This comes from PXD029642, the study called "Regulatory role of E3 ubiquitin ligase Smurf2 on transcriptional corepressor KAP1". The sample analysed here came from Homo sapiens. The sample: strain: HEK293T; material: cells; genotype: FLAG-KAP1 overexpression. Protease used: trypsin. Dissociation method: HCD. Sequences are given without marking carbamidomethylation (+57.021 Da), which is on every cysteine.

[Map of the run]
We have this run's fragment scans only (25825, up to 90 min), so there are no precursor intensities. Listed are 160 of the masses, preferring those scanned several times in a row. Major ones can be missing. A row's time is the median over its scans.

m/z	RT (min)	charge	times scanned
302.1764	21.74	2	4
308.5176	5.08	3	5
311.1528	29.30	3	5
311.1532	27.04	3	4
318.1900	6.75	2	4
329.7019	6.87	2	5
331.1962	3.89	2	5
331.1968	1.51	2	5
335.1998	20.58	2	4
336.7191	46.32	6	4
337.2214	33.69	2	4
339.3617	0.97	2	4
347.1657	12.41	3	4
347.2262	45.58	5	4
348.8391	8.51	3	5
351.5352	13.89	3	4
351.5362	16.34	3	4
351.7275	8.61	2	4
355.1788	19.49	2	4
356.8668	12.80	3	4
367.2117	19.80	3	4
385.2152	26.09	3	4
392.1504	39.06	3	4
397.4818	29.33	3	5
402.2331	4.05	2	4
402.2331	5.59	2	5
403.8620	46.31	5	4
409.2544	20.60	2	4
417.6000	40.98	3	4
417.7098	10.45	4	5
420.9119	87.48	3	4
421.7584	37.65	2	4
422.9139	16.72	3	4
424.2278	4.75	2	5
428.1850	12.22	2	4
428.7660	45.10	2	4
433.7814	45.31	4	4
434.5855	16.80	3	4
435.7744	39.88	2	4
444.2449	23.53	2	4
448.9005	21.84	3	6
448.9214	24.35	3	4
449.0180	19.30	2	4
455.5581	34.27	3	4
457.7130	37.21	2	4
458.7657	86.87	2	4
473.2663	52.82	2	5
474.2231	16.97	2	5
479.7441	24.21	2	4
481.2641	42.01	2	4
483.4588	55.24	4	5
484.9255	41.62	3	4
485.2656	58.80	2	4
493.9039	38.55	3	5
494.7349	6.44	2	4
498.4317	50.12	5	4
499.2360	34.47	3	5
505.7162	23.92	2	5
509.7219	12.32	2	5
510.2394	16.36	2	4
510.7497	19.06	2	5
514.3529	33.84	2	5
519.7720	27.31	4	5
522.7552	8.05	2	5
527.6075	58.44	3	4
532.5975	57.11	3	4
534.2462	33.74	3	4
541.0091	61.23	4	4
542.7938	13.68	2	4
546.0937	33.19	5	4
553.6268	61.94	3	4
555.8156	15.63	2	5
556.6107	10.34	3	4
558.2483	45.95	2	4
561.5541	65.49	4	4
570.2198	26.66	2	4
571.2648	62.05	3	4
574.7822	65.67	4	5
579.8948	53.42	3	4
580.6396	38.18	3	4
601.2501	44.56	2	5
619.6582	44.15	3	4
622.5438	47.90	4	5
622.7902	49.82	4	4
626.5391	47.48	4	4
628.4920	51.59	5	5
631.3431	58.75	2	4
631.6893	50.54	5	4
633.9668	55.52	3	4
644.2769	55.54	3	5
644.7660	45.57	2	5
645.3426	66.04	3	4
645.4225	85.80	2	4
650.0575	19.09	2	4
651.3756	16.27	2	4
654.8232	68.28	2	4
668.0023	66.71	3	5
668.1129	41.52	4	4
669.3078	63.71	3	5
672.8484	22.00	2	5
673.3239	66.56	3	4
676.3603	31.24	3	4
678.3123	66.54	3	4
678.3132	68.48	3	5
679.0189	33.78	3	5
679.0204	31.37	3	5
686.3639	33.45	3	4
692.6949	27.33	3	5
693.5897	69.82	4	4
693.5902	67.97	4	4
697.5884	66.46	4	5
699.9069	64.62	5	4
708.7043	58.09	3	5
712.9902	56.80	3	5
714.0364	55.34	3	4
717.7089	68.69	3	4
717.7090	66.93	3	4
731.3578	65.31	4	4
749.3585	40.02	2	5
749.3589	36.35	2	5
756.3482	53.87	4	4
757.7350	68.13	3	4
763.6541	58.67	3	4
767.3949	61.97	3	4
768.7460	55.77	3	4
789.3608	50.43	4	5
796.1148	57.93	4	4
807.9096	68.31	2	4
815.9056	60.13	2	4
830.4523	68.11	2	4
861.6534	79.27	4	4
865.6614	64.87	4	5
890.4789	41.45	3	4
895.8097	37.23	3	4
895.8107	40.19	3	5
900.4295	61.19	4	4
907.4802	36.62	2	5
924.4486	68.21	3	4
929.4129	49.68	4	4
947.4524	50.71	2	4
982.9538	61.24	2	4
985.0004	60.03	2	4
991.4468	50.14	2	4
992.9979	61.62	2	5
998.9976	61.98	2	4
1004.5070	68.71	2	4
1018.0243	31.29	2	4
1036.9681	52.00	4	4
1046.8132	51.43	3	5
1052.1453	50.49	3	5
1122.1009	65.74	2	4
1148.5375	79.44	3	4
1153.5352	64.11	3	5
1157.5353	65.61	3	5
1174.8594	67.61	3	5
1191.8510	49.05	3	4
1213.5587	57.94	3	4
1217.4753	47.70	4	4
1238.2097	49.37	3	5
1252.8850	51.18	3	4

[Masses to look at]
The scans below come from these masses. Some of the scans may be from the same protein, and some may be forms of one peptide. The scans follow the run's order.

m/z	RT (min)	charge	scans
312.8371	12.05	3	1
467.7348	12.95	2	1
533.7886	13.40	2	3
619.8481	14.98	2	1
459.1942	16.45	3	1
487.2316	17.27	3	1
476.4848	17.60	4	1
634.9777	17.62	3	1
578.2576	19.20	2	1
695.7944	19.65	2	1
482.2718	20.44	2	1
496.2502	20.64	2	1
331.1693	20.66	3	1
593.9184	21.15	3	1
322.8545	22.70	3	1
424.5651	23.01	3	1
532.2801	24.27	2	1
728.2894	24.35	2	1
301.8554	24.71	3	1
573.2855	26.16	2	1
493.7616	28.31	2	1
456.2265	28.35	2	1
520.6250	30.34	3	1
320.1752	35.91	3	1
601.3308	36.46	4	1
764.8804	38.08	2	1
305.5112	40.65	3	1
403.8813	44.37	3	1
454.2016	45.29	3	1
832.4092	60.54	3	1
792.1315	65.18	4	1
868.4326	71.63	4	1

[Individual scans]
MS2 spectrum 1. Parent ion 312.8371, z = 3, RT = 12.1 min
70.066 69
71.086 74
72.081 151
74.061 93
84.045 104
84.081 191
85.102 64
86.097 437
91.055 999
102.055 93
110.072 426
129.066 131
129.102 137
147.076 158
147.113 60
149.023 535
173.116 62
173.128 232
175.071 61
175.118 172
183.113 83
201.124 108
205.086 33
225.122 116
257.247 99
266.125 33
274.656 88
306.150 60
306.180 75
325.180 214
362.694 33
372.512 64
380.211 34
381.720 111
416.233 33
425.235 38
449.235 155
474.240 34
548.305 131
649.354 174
Likeliest peptide: SSLTVHHR - almost certain, 99%
From: Zinc finger protein 33A (ZNF33A, Q06730) (or a close relative)
Fragment assignments:
- 72.081: V immonium
- 74.061: T immonium
- 86.097: L/I immonium
- 110.072: H immonium
- 147.076: a2
- 173.128: SL-CO internal
- 175.071: b2
- 175.118: y1
- 183.113: SL-H2O internal
- 201.124: SL internal
- 225.122: y3(2+)
- 274.656: y4(2+)
- 325.180: y5(2+)
- 381.720: y6(2+)
- 416.233: y7-H2O(2+)
- 425.235: y7(2+)
- 449.235: y3
- 548.305: y4
- 649.354: y5

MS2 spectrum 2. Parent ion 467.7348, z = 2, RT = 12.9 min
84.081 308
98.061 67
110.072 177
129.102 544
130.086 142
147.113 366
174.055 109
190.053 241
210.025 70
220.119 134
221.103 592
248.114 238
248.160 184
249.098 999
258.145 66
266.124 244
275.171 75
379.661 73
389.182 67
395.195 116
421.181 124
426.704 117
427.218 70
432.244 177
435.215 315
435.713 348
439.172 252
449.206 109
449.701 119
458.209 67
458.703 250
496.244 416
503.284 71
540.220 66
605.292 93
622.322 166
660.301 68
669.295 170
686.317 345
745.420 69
Likeliest peptide: [+42.0106]-M[+15.9949]NKVEQK - highly likely, 90%
From: Zinc finger protein 33A (ZNF33A, Q06730)
Fragment assignments:
- 84.081: K-NH3 immonium
- 129.102: y1-H2O
- 130.086: y1-NH3
- 147.113: y1
- 190.053: b1
- 258.145: y2-NH3
- 275.171: y2
- 503.284: y4
- 660.301: b5
- 745.420: y6

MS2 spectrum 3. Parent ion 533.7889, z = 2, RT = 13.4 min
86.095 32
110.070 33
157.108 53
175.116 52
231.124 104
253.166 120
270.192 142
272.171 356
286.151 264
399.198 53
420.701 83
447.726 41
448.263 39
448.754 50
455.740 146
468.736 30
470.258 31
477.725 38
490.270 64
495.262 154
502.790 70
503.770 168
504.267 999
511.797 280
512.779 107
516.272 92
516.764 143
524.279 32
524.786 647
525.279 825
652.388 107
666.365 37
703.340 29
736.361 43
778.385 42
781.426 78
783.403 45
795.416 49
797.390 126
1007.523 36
Likeliest peptide: RERTTFTR - about even, 50%
From: Cone-rod homeobox protein (CRX, O43186) (or a close relative), if the peptide is right
Fragment assignments:
- 157.108: y1-H2O
- 175.116: y1
- 286.151: b2
- 455.740: y7(2+)
- 524.279: y4
- 524.786: parent-H2O(2+)
- 525.279: parent-NH3(2+)
- 781.426: y6

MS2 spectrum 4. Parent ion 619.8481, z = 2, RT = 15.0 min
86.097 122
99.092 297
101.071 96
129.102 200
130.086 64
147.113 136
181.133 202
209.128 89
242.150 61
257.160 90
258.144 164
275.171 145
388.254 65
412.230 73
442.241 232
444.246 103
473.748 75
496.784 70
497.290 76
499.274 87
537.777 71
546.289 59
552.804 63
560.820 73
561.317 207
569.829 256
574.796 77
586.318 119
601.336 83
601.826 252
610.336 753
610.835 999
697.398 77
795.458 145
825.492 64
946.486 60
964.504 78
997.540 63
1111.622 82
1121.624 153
Likeliest peptide: no confident match

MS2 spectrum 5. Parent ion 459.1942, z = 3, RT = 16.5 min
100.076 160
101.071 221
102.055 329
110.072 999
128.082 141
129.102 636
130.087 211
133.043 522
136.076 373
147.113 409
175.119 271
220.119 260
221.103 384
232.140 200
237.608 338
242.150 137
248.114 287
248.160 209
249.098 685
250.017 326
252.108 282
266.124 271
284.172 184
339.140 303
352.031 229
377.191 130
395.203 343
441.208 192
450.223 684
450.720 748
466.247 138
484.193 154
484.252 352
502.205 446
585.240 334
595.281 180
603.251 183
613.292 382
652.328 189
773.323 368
Likeliest peptide: HNSYTCEAT[+27.9949]HK - highly likely, 90%
Fragment assignments:
- 102.055: E immonium
- 110.072: H immonium
- 129.102: y1-H2O
- 130.087: y1-NH3
- 133.043: C(cam) immonium
- 136.076: Y immonium
- 147.113: y1
- 252.108: b2
- 284.172: y2
- 339.140: b3
- 395.203: y3-H2O
- 484.193: b4-H2O
- 484.252: y4
- 502.205: b4
- 585.240: b5-H2O
- 595.281: y5-H2O
- 603.251: b5
- 613.292: y5
- 773.323: y6

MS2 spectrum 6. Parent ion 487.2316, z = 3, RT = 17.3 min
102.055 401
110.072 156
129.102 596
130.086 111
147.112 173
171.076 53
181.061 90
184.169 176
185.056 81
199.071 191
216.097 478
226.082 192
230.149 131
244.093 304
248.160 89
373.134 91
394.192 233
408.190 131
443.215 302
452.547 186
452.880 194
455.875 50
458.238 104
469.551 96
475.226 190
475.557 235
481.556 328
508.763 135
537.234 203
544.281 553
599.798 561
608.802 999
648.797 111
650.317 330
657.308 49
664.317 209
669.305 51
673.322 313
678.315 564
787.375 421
Likeliest peptide: NEEATKHLECTK - almost certain, 99%
From: RNA-binding protein FXR1 (FXR1, P51114)
Fragment assignments:
- 102.055: E immonium
- 110.072: H immonium
- 129.102: y1-H2O
- 130.086: y1-NH3
- 147.112: y1
- 216.097: a2
- 226.082: b2-H2O
- 230.149: y2-H2O
- 244.093: b2
- 248.160: y2
- 373.134: b3
- 394.192: y6(2+)
- 408.190: y3
- 458.238: y7(2+)
- 481.556: parent-NH3(3+)
- 508.763: y8(2+)
- 537.234: y4
- 544.281: y9(2+)
- 599.798: y10-H2O(2+)
- 608.802: y10(2+)
- 650.317: y5
- 664.317: y11-H2O(2+)
- 787.375: y6

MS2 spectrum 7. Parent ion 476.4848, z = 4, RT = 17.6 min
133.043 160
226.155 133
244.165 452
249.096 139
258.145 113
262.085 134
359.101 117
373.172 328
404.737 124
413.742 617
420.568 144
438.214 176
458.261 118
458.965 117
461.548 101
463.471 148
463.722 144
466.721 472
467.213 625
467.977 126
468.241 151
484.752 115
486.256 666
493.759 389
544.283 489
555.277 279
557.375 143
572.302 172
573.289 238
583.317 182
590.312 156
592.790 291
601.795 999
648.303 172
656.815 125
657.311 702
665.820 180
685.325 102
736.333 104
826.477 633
Likeliest peptide: KEDLSQDTCPGDKGKPK - almost certain, 99%
From: Zinc finger protein 264 (ZNF264, O43296)
Fragment assignments:
- 133.043: C(cam) immonium
- 226.155: y2-H2O
- 244.165: y2
- 258.145: b2
- 262.085: TC internal
- 373.172: b3
- 404.737: y8-H2O(2+)
- 413.742: y8(2+)
- 458.261: a4
- 468.241: b4-H2O
- 484.752: y9-H2O(2+)
- 486.256: b4
- 493.759: y9(2+)
- 544.283: y10(2+)
- 555.277: b5-H2O
- 557.375: y5
- 573.289: b5
- 583.317: PGDKGK internal
- 592.790: y11-H2O(2+)
- 601.795: y11(2+)
- 656.815: y12-H2O(2+)
- 657.311: y12-NH3(2+)
- 665.820: y12(2+)
- 826.477: y8

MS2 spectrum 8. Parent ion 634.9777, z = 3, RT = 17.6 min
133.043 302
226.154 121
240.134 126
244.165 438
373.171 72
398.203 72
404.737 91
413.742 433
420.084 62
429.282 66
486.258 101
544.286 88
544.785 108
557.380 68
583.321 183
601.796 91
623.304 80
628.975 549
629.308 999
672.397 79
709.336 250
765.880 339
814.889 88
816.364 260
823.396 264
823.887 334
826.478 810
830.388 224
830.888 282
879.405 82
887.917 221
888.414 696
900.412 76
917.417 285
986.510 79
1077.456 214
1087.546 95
The same neutral mass as scan 7, at another charge and at about the same time. The peaks in common include scan 7's b3, b4, y2, y5, y8, y8(2+), y10(2+) and y11(2+).
Likeliest peptide: KEDLSQDTCPGDKGKPK - almost certain, 99%
From: Zinc finger protein 264 (ZNF264, O43296)
Fragment assignments:
- 133.043: C(cam) immonium
- 226.154: y2-H2O
- 240.134: b2-H2O
- 244.165: y2
- 373.171: b3
- 398.203: PGDK internal
- 404.737: y8-H2O(2+)
- 413.742: y8(2+)
- 429.282: y4
- 486.258: b4
- 544.286: y10(2+)
- 544.785: y10(2+) iso1
- 557.380: y5
- 583.321: PGDKGK internal
- 601.796: y11(2+)
- 628.975: parent-H2O(3+)
- 629.308: parent-NH3(3+)
- 672.397: y6
- 709.336: y13(2+)
- 765.880: y14(2+)
- 814.889: y15-NH3(2+)
- 816.364: b7
- 823.396: y15(2+)
- 826.478: y8
- 830.388: b15(2+)
- 830.888: b15(2+) iso1
- 879.405: y16-NH3(2+)
- 887.917: y16(2+)
- 900.412: b8-NH3
- 917.417: b8
- 986.510: y9
- 1077.456: b9
- 1087.546: y10

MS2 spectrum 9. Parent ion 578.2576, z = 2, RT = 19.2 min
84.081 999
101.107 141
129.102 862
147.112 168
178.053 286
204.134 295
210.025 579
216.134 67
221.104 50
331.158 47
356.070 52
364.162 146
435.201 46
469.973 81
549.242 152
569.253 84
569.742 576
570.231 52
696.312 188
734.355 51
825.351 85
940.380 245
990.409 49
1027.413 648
Likeliest peptide: KSDEFNACGK - almost certain, 99%
From: Zinc finger protein 33A (ZNF33A, Q06730) (or a close relative)
Fragment assignments:
- 84.081: K-NH3 immonium
- 101.107: a1
- 129.102: y1-H2O
- 147.112: y1
- 204.134: y2
- 216.134: b2
- 331.158: b3
- 364.162: y3
- 435.201: y4
- 549.242: y5
- 569.253: parent-H2O(2+)
- 569.742: parent-NH3(2+)
- 696.312: y6
- 825.351: y7
- 940.380: y8
- 1027.413: y9

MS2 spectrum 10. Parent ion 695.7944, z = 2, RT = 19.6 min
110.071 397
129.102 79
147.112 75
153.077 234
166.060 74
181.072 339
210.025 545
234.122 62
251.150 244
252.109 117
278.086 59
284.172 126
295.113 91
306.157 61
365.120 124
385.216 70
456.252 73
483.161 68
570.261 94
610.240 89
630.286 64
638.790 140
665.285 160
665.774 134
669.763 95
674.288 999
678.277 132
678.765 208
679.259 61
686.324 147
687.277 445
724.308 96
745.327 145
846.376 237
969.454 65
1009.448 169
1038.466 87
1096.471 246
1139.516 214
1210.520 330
Likeliest peptide: [+43.0058]-HNSYTCEATHK - highly likely, 90%
Fragment assignments:
- 110.071: H immonium
- 129.102: y1-H2O
- 147.112: y1
- 153.077: a1
- 181.072: b1
- 278.086: b2-NH3
- 284.172: y2
- 295.113: b2
- 365.120: b3-NH3
- 385.216: y3
- 456.252: y4
- 687.277: parent-NH3(2+)
- 745.327: y6
- 846.376: y7
- 1009.448: y8
- 1096.471: y9
- 1210.520: y10

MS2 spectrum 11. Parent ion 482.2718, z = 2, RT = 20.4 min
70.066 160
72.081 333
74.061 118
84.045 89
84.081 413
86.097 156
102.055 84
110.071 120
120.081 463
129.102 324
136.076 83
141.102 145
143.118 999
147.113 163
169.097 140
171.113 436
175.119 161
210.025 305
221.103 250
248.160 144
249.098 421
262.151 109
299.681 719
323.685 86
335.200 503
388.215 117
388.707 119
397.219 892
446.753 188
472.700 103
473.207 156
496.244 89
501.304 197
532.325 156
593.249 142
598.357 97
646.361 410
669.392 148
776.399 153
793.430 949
Likeliest peptide: AVFNTQKR - almost certain, 99%
From: Zinc finger protein 33A (ZNF33A, Q06730)
Fragment assignments:
- 72.081: V immonium
- 74.061: T immonium
- 84.045: Q-NH3 immonium
- 84.081: K-NH3 immonium
- 120.081: F immonium
- 143.118: a2
- 171.113: b2
- 175.119: y1
- 323.685: y5(2+)
- 388.215: y6-H2O(2+)
- 388.707: y6-NH3(2+)
- 397.219: y6(2+)
- 446.753: y7(2+)
- 532.325: y4
- 646.361: y5
- 776.399: y6-NH3
- 793.430: y6

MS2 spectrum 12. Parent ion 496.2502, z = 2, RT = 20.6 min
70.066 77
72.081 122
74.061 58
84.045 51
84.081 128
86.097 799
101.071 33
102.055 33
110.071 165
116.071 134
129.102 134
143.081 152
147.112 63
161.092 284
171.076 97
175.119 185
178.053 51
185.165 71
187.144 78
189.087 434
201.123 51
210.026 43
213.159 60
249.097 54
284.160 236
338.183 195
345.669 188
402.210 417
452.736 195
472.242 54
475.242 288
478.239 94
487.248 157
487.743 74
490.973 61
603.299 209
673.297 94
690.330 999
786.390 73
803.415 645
Likeliest peptide: STLSQHYR - almost certain, 99%
From: Zinc finger protein 33A (ZNF33A, Q06730) (or a close relative)
Fragment assignments:
- 74.061: T immonium
- 84.045: Q-NH3 immonium
- 86.097: L/I immonium
- 101.071: Q immonium
- 110.071: H immonium
- 161.092: a2
- 171.076: b2-H2O
- 175.119: y1
- 189.087: b2
- 201.123: LS internal
- 284.160: b3-H2O
- 338.183: y2
- 345.669: y5(2+)
- 402.210: y6(2+)
- 452.736: y7(2+)
- 475.242: y3
- 487.248: parent-H2O(2+)
- 487.743: parent-NH3(2+)
- 603.299: y4
- 690.330: y5
- 786.390: y6-NH3
- 803.415: y6

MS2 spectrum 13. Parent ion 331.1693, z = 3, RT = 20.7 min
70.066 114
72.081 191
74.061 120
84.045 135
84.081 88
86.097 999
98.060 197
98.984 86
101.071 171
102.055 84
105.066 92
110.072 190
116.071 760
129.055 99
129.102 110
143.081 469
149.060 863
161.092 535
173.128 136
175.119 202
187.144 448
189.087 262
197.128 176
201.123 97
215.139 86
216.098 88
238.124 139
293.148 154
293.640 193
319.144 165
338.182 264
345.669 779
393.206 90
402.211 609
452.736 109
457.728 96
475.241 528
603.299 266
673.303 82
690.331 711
Same neutral mass as scan 12, at another charge and at about the same time. The peaks in common include scan 12's y1, y2, y3, y4, y5, y5(2+), y6(2+) and y7(2+).
Likeliest peptide: STLSQHYR - almost certain, 99%
From: Zinc finger protein 33A (ZNF33A, Q06730) (or a close relative)
Fragment assignments:
- 74.061: T immonium
- 84.045: Q-NH3 immonium
- 86.097: L/I immonium
- 101.071: Q immonium
- 110.072: H immonium
- 161.092: a2
- 173.128: LS-CO internal
- 175.119: y1
- 187.144: TL-CO internal
- 189.087: b2
- 197.128: TL-H2O internal
- 201.123: LS internal
- 215.139: TL internal
- 216.098: SQ internal
- 238.124: y3(2+)
- 293.640: y4-NH3(2+)
- 338.182: y2
- 345.669: y5(2+)
- 393.206: y6-H2O(2+)
- 402.211: y6(2+)
- 452.736: y7(2+)
- 475.241: y3
- 603.299: y4
- 673.303: y5-NH3
- 690.331: y5

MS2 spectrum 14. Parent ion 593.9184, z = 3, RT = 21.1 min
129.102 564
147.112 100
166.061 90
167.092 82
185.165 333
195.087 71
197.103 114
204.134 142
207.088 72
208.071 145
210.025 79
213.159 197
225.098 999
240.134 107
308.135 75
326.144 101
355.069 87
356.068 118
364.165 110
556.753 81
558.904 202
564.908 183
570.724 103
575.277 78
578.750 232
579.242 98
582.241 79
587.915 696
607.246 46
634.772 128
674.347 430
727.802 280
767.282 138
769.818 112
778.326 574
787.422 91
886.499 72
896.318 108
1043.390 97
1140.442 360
Likeliest peptide: SHTGEKPFECNECGK - almost certain, 99%
From: Zinc finger protein 33A (ZNF33A, Q06730) (or a close relative)
Fragment assignments:
- 129.102: y1-H2O
- 147.112: y1
- 197.103: a2
- 204.134: y2
- 207.088: b2-H2O
- 225.098: b2
- 308.135: b3-H2O
- 326.144: b3
- 364.165: y3
- 564.908: y14(3+)
- 570.724: y9(2+)
- 587.915: parent-H2O(3+)
- 607.246: y5
- 634.772: y10(2+)
- 727.802: y12(2+)
- 767.282: y6
- 769.818: y13-NH3(2+)
- 778.326: y13(2+)
- 896.318: y7
- 1043.390: y8
- 1140.442: y9

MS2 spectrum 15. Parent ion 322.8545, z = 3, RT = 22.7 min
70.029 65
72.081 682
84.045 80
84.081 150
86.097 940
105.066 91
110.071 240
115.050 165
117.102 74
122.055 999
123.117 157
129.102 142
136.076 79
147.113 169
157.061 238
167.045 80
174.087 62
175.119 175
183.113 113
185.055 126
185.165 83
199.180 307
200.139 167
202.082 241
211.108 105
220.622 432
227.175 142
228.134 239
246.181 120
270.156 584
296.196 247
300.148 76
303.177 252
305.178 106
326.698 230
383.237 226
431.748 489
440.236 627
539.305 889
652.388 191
Likeliest peptide: SNLIVHQR - more likely than not, 80% / SNLLVHQR - less likely, 20%
The sequence fits with Ile and with Leu.
From: Zinc finger protein 33A (ZNF33A, Q06730) (or a close relative)
Fragment assignments for the leading candidate:
- 72.081: V immonium
- 84.045: Q-NH3 immonium
- 86.097: L/I immonium
- 110.071: H immonium
- 174.087: a2
- 175.119: y1
- 185.055: b2-NH3
- 199.180: LI-CO internal
- 200.139: NL-CO internal
- 202.082: b2
- 220.622: y3(2+)
- 227.175: LI internal
- 228.134: NL internal
- 270.156: y4(2+)
- 303.177: y2
- 326.698: y5(2+)
- 383.237: y6(2+)
- 431.748: y7-NH3(2+)
- 440.236: y3
- 539.305: y4
- 652.388: y5

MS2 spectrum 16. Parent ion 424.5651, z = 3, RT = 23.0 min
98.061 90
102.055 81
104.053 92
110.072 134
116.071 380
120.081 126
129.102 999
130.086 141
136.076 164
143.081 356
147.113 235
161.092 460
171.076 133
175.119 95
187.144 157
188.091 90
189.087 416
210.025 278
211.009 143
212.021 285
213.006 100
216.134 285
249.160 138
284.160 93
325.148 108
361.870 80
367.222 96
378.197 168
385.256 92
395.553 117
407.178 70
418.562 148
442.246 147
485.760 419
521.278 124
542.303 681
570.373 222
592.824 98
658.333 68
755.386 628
Likeliest peptide: STLSKPHGVSMK - almost certain, 99%
From: Zinc finger protein 33A (ZNF33A, Q06730)
Fragment assignments:
- 104.053: M immonium
- 110.072: H immonium
- 129.102: y1-H2O
- 130.086: y1-NH3
- 147.113: y1
- 161.092: a2
- 171.076: b2-H2O
- 189.087: b2
- 216.134: SK internal
- 284.160: b3-H2O
- 361.870: y10(3+)
- 378.197: y7(2+)
- 395.553: y11(3+)
- 418.562: parent-H2O(3+)
- 442.246: y8(2+)
- 485.760: y9(2+)
- 521.278: y5
- 542.303: y10(2+)
- 592.824: y11(2+)
- 658.333: y6
- 755.386: y7

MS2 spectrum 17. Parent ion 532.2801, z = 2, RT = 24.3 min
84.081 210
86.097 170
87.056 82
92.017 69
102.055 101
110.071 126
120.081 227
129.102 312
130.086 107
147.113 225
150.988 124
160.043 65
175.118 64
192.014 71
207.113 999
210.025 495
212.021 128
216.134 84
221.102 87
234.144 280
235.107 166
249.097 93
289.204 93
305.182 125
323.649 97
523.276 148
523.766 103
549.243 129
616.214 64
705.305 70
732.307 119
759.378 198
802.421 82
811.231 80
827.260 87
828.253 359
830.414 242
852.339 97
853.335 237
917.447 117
Likeliest peptide: NRDYPLASK - almost certain, 99%
From: Inosine-5'-monophosphate dehydrogenase 2 (IMPDH2, P12268) (or a close relative)
Fragment assignments:
- 84.081: K-NH3 immonium
- 86.097: L/I immonium
- 87.056: a1
- 129.102: y1-H2O
- 130.086: y1-NH3
- 147.113: y1
- 216.134: y2-H2O
- 234.144: y2
- 305.182: y3
- 323.649: b5(2+)
- 523.276: parent-H2O(2+)
- 523.766: parent-NH3(2+)
- 549.243: b4
- 759.378: b6
- 802.421: a7
- 830.414: b7
- 917.447: b8

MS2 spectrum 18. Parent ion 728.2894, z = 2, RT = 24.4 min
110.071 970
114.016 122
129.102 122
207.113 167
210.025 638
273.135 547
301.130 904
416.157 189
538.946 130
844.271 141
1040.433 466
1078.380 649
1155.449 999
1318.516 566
Likeliest peptide: HYDCGESGNNFR - highly likely, 90%
From: Zinc finger protein 33A (ZNF33A, Q06730) (or a close relative)
Fragment assignments:
- 110.071: H immonium
- 273.135: a2
- 301.130: b2
- 416.157: b3
- 1155.449: y10
- 1318.516: y11

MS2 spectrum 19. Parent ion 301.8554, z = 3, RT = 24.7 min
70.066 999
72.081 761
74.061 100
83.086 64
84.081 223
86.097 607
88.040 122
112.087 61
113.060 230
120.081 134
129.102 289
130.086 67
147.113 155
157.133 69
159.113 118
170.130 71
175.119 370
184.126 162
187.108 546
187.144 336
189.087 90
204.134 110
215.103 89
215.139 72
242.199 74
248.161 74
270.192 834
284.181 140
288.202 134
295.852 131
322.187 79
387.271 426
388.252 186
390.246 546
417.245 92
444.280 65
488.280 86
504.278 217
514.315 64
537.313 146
Likeliest peptide: RLPFSKR - highly likely, 95%
From: Probable ATP-dependent RNA helicase DDX41 (DDX41, Q9UJV9)
Fragment assignments:
- 70.066: P immonium
- 84.081: K-NH3 immonium
- 86.097: L/I immonium
- 112.087: R-NH3 immonium
- 120.081: F immonium
- 175.119: y1
- 184.126: b3(2+)
- 242.199: a2
- 270.192: b2
- 295.852: parent-H2O(3+)
- 390.246: y3
- 514.315: b4
- 537.313: y4

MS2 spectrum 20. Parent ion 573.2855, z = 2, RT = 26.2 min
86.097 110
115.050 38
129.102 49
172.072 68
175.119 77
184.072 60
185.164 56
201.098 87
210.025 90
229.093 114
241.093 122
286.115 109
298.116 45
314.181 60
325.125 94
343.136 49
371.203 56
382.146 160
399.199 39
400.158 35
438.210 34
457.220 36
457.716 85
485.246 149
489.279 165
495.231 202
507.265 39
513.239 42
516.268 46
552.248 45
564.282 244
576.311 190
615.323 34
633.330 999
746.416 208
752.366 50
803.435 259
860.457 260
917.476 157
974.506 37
Likeliest peptide: [+42.0106]-ENNLKTCPK - about even, 40%
From: Zinc finger BED domain-containing protein 4 (ZBED4, O75132), if the peptide is right
Fragment assignments:
- 86.097: L/I immonium
- 129.102: y1-H2O
- 201.098: NN-CO internal
- 229.093: NN internal
- 513.239: b4
- 564.282: parent-H2O(2+)
- 615.323: y5-H2O
- 633.330: y5
- 746.416: y6
- 860.457: y7
- 974.506: y8

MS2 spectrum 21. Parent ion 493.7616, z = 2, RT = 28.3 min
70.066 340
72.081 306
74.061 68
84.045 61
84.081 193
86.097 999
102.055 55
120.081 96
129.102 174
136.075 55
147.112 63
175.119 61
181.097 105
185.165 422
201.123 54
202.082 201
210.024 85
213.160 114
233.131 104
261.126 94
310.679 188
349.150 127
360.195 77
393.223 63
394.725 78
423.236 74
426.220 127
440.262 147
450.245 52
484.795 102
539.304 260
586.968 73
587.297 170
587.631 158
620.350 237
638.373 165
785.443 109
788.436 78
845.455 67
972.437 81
Likeliest peptide: SNFVLHNR - almost certain, 99%
From: Zinc finger protein 264 (ZNF264, O43296)
Fragment assignments:
- 72.081: V immonium
- 86.097: L/I immonium
- 120.081: F immonium
- 175.119: y1
- 185.165: VL-CO internal
- 202.082: b2
- 213.160: VL internal
- 349.150: b3
- 393.223: y6(2+)
- 426.220: y3
- 450.245: y7(2+)
- 539.304: y4
- 638.373: y5
- 785.443: y6

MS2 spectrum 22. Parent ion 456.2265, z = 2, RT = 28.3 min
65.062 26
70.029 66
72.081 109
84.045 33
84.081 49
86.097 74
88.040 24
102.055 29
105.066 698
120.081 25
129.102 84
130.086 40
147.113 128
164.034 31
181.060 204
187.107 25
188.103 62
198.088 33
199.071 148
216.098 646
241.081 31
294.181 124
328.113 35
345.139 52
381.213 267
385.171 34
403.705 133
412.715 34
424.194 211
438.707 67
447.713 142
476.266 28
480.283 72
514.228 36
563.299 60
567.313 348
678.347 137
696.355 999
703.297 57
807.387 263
Likeliest peptide: SQESVSFK - almost certain, 99%
From: Zinc finger protein 33A (ZNF33A, Q06730)
Fragment assignments:
- 72.081: V immonium
- 84.045: E-H2O immonium
- 84.081: K-NH3 immonium
- 102.055: E immonium
- 120.081: F immonium
- 129.102: y1-H2O
- 130.086: y1-NH3
- 147.113: y1
- 187.107: SV internal
- 188.103: a2
- 198.088: b2-H2O
- 199.071: b2-NH3
- 216.098: b2
- 294.181: y2
- 328.113: b3-NH3
- 345.139: b3
- 381.213: y3
- 403.705: y7-H2O(2+)
- 412.715: y7(2+)
- 447.713: parent-NH3(2+)
- 480.283: y4
- 567.313: y5
- 678.347: y6-H2O
- 696.355: y6
- 807.387: y7-NH3

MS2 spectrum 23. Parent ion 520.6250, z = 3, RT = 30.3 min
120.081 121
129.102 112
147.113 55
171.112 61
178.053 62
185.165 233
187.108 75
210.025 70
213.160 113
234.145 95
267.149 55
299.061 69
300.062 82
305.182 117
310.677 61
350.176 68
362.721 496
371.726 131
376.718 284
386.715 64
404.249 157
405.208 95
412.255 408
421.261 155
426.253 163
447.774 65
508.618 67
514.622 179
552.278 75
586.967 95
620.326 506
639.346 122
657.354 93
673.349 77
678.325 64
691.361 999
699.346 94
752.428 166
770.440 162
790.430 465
Likeliest peptide: EGKKDVLVATDVASK - almost certain, 99%
From: Probable ATP-dependent RNA helicase DDX41 (DDX41, Q9UJV9)
Fragment assignments:
- 129.102: y1-H2O
- 147.113: y1
- 171.112: VA internal
- 185.165: VL-CO internal
- 213.160: VL internal
- 234.145: y2
- 305.182: y3
- 376.718: b7-H2O(2+)
- 386.715: y8-H2O(2+)
- 404.249: y4
- 426.253: b8-H2O(2+)
- 514.622: parent-H2O(3+)
- 620.326: y6
- 639.346: b6-H2O
- 657.354: b6
- 673.349: y7-H2O
- 691.361: y7
- 752.428: b7-H2O
- 770.440: b7
- 790.430: y8

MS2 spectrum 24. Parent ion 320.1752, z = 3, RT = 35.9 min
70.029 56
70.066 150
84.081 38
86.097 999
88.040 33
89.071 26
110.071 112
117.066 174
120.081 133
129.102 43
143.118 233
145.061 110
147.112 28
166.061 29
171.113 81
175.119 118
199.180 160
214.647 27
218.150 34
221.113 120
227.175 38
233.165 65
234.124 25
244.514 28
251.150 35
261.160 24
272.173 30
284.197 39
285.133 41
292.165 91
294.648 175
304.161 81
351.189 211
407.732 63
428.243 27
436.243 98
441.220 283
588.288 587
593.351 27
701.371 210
Likeliest peptide: SGLIFHER - almost certain, 99%
From: Zinc finger protein 33A (ZNF33A, Q06730)
Fragment assignments:
- 86.097: L/I immonium
- 110.071: H immonium
- 117.066: a2
- 120.081: F immonium
- 143.118: GL-CO internal
- 145.061: b2
- 171.113: GL internal
- 175.119: y1
- 199.180: LI-CO internal
- 221.113: y3(2+)
- 227.175: LI internal
- 233.165: IF-CO internal
- 261.160: IF internal
- 284.197: GLI internal
- 285.133: FH internal
- 294.648: y4(2+)
- 304.161: y2
- 351.189: y5(2+)
- 407.732: y6(2+)
- 436.243: y7(2+)
- 441.220: y3
- 588.288: y4
- 701.371: y5

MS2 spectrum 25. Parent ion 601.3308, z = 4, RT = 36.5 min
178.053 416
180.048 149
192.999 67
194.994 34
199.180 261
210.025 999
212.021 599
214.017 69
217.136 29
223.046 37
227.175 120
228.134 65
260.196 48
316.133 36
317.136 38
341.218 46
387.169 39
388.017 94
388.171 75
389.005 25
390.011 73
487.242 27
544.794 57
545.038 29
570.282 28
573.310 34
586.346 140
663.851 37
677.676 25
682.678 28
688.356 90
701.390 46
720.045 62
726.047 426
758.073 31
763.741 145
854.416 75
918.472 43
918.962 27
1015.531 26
Likeliest peptide: LLLNIKHDETHTQEKNEVLK - highly likely, 90%
From: Zinc finger protein 33A (ZNF33A, Q06730)
Fragment assignments:
- 199.180: a2
- 227.175: b2
- 260.196: y2
- 341.218: LLN internal
- 544.794: y9(2+)
- 663.851: y11(2+)
- 688.356: y17(3+)
- 726.047: y18(3+)
- 763.741: y19(3+)
- 854.416: y14(2+)
- 918.472: y15(2+)

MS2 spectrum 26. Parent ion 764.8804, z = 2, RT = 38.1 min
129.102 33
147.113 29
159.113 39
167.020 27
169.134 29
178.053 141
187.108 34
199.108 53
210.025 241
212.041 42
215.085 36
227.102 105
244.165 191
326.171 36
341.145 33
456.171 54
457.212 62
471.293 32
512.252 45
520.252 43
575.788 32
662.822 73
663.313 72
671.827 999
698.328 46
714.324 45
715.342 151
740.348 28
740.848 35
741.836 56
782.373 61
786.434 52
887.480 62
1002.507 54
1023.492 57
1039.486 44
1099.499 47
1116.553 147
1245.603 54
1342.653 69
Likeliest peptide: VSPENDTSEVNLPK - almost certain, 99%
From: Zinc finger protein 780A (ZNF780A, O75290)
Fragment assignments:
- 129.102: y1-H2O
- 147.113: y1
- 159.113: a2
- 187.108: b2
- 199.108: PE-CO internal
- 227.102: PE internal
- 244.165: y2
- 341.145: PEN internal
- 456.171: PEND internal
- 471.293: y4
- 662.822: y12-H2O(2+)
- 663.313: y12-NH3(2+)
- 671.827: y12(2+)
- 715.342: y13(2+)
- 786.434: y7
- 887.480: y8
- 1002.507: y9
- 1116.553: y10
- 1245.603: y11
- 1342.653: y12

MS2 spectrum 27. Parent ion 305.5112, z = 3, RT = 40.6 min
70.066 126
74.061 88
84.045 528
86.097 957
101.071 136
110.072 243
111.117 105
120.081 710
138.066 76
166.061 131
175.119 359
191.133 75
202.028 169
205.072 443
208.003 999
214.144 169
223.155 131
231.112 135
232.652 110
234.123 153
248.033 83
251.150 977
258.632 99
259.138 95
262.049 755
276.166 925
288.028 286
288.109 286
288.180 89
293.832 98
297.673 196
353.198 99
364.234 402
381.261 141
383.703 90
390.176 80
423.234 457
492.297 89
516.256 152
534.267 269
Likeliest peptide: LHIQFTR - almost certain, 99%
From: Zinc finger protein 780A (ZNF780A, O75290)
Fragment assignments:
- 74.061: T immonium
- 84.045: Q-NH3 immonium
- 86.097: L/I immonium
- 101.071: Q immonium
- 110.072: H immonium
- 120.081: F immonium
- 175.119: y1
- 223.155: a2
- 251.150: b2
- 259.138: y2-NH3
- 276.166: y2
- 364.234: b3
- 423.234: y3
- 492.297: b4
- 534.267: y4-NH3

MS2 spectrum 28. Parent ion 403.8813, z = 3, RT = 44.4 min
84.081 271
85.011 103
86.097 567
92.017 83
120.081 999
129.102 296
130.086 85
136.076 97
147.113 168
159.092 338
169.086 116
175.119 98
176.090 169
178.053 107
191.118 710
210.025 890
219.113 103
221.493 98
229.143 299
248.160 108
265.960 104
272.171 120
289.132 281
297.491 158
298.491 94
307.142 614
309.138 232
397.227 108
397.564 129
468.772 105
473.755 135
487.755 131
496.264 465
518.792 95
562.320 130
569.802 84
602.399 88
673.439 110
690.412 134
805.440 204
Likeliest peptide: AFWDKSNLTK - almost certain, 99%
From: Zinc finger protein 33A (ZNF33A, Q06730)
Fragment assignments:
- 84.081: K-NH3 immonium
- 86.097: L/I immonium
- 120.081: F immonium
- 129.102: y1-H2O
- 130.086: y1-NH3
- 147.113: y1
- 159.092: W immonium
- 191.118: a2
- 219.113: b2
- 229.143: y4-H2O(2+)
- 248.160: y2
- 487.755: y8-NH3(2+)
- 496.264: y8(2+)
- 562.320: y5
- 569.802: y9(2+)
- 690.412: y6
- 805.440: y7

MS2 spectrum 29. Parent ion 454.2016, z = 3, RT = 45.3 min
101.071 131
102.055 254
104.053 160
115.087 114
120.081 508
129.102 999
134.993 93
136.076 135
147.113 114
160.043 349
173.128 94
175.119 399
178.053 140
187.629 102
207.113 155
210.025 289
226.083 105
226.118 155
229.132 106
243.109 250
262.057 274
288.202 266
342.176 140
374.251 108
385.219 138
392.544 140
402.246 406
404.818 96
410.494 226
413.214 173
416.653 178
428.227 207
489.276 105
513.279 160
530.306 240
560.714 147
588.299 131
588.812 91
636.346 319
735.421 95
Likeliest peptide: IKFEMEQNLR with an iron(III) ion in place of three protons (+52.911 Da); the site is not settled - about even, 40%
From: Keratin, type I cytoskeletal 9 (KRT9, P35527) (or a close relative), a common contaminant, if the peptide is right
Fragment assignments:
- 101.071: Q immonium
- 102.055: E immonium
- 104.053: M immonium
- 120.081: F immonium
- 175.119: y1
- 288.202: y2
- 385.219: y3-NH3
- 402.246: y3
- 513.279: y4-NH3
- 530.306: y4

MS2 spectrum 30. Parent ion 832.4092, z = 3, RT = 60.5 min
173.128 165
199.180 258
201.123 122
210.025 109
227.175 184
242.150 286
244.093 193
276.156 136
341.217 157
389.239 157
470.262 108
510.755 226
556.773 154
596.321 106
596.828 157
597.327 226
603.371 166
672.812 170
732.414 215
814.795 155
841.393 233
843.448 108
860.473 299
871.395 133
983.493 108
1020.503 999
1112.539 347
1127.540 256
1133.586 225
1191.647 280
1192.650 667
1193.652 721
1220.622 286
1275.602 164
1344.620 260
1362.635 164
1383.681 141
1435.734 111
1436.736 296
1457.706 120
Likeliest peptide: IQTLEHNFEYSICQETLLEK - almost certain, 99%
From: Zinc finger protein 33A (ZNF33A, Q06730)
Fragment assignments:
- 173.128: SI-CO internal
- 199.180: LL-CO internal
- 201.123: SI internal
- 227.175: LL internal
- 242.150: b2
- 276.156: y2
- 389.239: y3
- 510.755: y8(2+)
- 556.773: b9(2+)
- 603.371: y5
- 672.812: b11-H2O(2+)
- 732.414: y6
- 843.448: y7-NH3
- 860.473: y7
- 983.493: b8
- 1020.503: y8
- 1112.539: b9
- 1127.540: y18(2+)
- 1133.586: y9
- 1220.622: y10
- 1275.602: b10
- 1344.620: b11-H2O
- 1362.635: b11
- 1383.681: y11
- 1457.706: b12-H2O

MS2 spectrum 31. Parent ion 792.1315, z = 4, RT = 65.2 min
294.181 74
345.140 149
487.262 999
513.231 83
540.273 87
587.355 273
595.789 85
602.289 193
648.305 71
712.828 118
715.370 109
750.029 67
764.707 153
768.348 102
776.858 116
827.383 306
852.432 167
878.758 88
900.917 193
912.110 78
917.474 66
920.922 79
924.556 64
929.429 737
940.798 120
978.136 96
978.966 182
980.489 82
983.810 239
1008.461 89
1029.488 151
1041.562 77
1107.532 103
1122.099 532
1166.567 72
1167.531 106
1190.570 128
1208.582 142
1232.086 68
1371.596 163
Likeliest peptide: SQESVSFKDVTVGFTQEEWQHLDPSQR with an M+1 precursor - almost certain, 99%
From: Zinc finger protein 33A (ZNF33A, Q06730)
Fragment assignments:
- 345.140: b3
- 487.262: y4
- 513.231: b5-H2O
- 595.789: b11-H2O(2+)
- 602.289: y5
- 648.305: y10(2+)
- 712.828: y11(2+)
- 715.370: y6
- 768.348: y12-NH3(2+)
- 776.858: y12(2+)
- 827.383: y13(2+)
- 852.432: y7
- 878.758: y22(3+)
- 900.917: y14(2+)
- 920.922: y15-NH3(2+)
- 929.429: y15(2+)
- 940.798: y24(3+)
- 978.966: y16(2+)
- 980.489: y8
- 983.810: y25(3+)
- 1008.461: b9
- 1029.488: y17(2+)
- 1107.532: b10
- 1166.567: y9
- 1190.570: b11-H2O
- 1208.582: b11

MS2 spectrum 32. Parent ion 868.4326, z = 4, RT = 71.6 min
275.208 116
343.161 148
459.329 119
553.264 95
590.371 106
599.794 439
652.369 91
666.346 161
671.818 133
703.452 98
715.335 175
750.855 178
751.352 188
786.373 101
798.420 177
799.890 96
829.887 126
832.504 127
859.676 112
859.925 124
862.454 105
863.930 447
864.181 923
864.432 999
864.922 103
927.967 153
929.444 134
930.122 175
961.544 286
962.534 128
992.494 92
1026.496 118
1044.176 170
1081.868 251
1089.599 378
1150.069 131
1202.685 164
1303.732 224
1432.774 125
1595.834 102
Likeliest peptide: QVLDNLTMEKSDLEMQYETLQEELMALKK - almost certain, 99%
From: Keratin, type I cytoskeletal 9 (KRT9, P35527) (or a close relative), a common contaminant
Fragment assignments:
- 275.208: y2
- 343.161: LDN internal
- 459.329: y4
- 553.264: b5-NH3
- 590.371: y5
- 652.369: y11(2+)
- 666.346: b6-NH3
- 703.452: y6
- 798.420: y13(2+)
- 799.890: b14-H2O(2+)
- 832.504: y7
- 862.454: y14(2+)
- 863.930: parent-H2O(4+)
- 864.181: parent-NH3(4+)
- 864.432: parent-NH3(4+) iso1
- 927.967: y15(2+)
- 929.444: b16-H2O(2+)
- 930.122: y23(3+)
- 961.544: y8
- 992.494: y16(2+)
- 1026.496: b9-H2O
- 1044.176: y26(3+)
- 1081.868: y27(3+)
- 1089.599: y9
- 1150.069: y19(2+)
- 1202.685: y10
- 1303.732: y11
- 1432.774: y12
- 1595.834: y13

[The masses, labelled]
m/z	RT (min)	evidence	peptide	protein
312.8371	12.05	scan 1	SSLTVHHR	ZNF33A (or a close relative)
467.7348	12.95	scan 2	[+42.0106]-M[+15.9949]NKVEQK	ZNF33A
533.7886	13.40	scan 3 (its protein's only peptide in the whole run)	RERTTFTR (uncertain)	CRX (or a close relative), if the peptide is right (rests on one peptide)
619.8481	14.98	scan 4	unknown	-
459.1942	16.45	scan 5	HNSYTCEAT[+27.9949]HK	-
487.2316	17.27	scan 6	NEEATKHLECTK	FXR1
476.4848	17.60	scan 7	KEDLSQDTCPGDKGKPK	ZNF264
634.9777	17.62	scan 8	KEDLSQDTCPGDKGKPK	ZNF264
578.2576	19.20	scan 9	KSDEFNACGK	ZNF33A (or a close relative)
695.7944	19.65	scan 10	[+43.0058]-HNSYTCEATHK	-
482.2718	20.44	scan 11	AVFNTQKR	ZNF33A
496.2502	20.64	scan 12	STLSQHYR	ZNF33A (or a close relative)
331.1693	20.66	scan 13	STLSQHYR	ZNF33A (or a close relative)
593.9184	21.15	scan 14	SHTGEKPFECNECGK	ZNF33A (or a close relative)
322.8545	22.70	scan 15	SNLIVHQR (I or L uncertain)	ZNF33A (or a close relative)
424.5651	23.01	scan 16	STLSKPHGVSMK	ZNF33A
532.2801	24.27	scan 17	NRDYPLASK	IMPDH2 (or a close relative)
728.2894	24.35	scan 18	HYDCGESGNNFR	ZNF33A (or a close relative)
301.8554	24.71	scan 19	RLPFSKR	DDX41
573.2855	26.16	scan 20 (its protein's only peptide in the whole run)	[+42.0106]-ENNLKTCPK (only a guess)	ZBED4, if the peptide is right (rests on one peptide)
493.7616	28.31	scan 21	SNFVLHNR	ZNF264
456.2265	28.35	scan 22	SQESVSFK	ZNF33A
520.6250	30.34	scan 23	EGKKDVLVATDVASK	DDX41
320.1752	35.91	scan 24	SGLIFHER	ZNF33A
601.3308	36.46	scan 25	LLLNIKHDETHTQEKNEVLK	ZNF33A
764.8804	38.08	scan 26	VSPENDTSEVNLPK	ZNF780A
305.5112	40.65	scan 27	LHIQFTR	ZNF780A
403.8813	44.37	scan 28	AFWDKSNLTK	ZNF33A
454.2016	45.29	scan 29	IKFEMEQNLR with an iron(III) ion in place of three protons (+52.911 Da) (unlocalised) (only a guess)	KRT9 (or a close relative), a contaminant, if the peptide is right
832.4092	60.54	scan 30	IQTLEHNFEYSICQETLLEK	ZNF33A
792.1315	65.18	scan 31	SQESVSFKDVTVGFTQEEWQHLDPSQR with an M+1 precursor	ZNF33A
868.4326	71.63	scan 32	QVLDNLTMEKSDLEMQYETLQEELMALKK	KRT9 (or a close relative), a contaminant

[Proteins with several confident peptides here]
- Scans 1, 2, 9, 11, 12, 13, 14, 15, 16, 18, 22, 24, 25, 28, 30 and 31: 15 peptides of Zinc finger protein 33A (ZNF33A, Q06730). These scans cover residues 1-34, 165-194, 211-238, 287-310, 364-373, 377-391, 565-572, 677-684, 705-712 and 761-768 of its 810 residues. 6 of the peptides could also come from a close relative.
- Scans 7, 8 and 21: 2 peptides of Zinc finger protein 264 (ZNF264, O43296). These scans cover residues 76-92 and 300-307 of its 627 residues.
- Scans 19 and 23: 2 peptides of Probable ATP-dependent RNA helicase DDX41 (DDX41, Q9UJV9). These scans cover residues 249-255 and 480-494 of its 622 residues.
- Scans 26 and 27: 2 peptides of Zinc finger protein 780A (ZNF780A, O75290). These scans cover residues 88-101 and 204-210 of its 641 residues.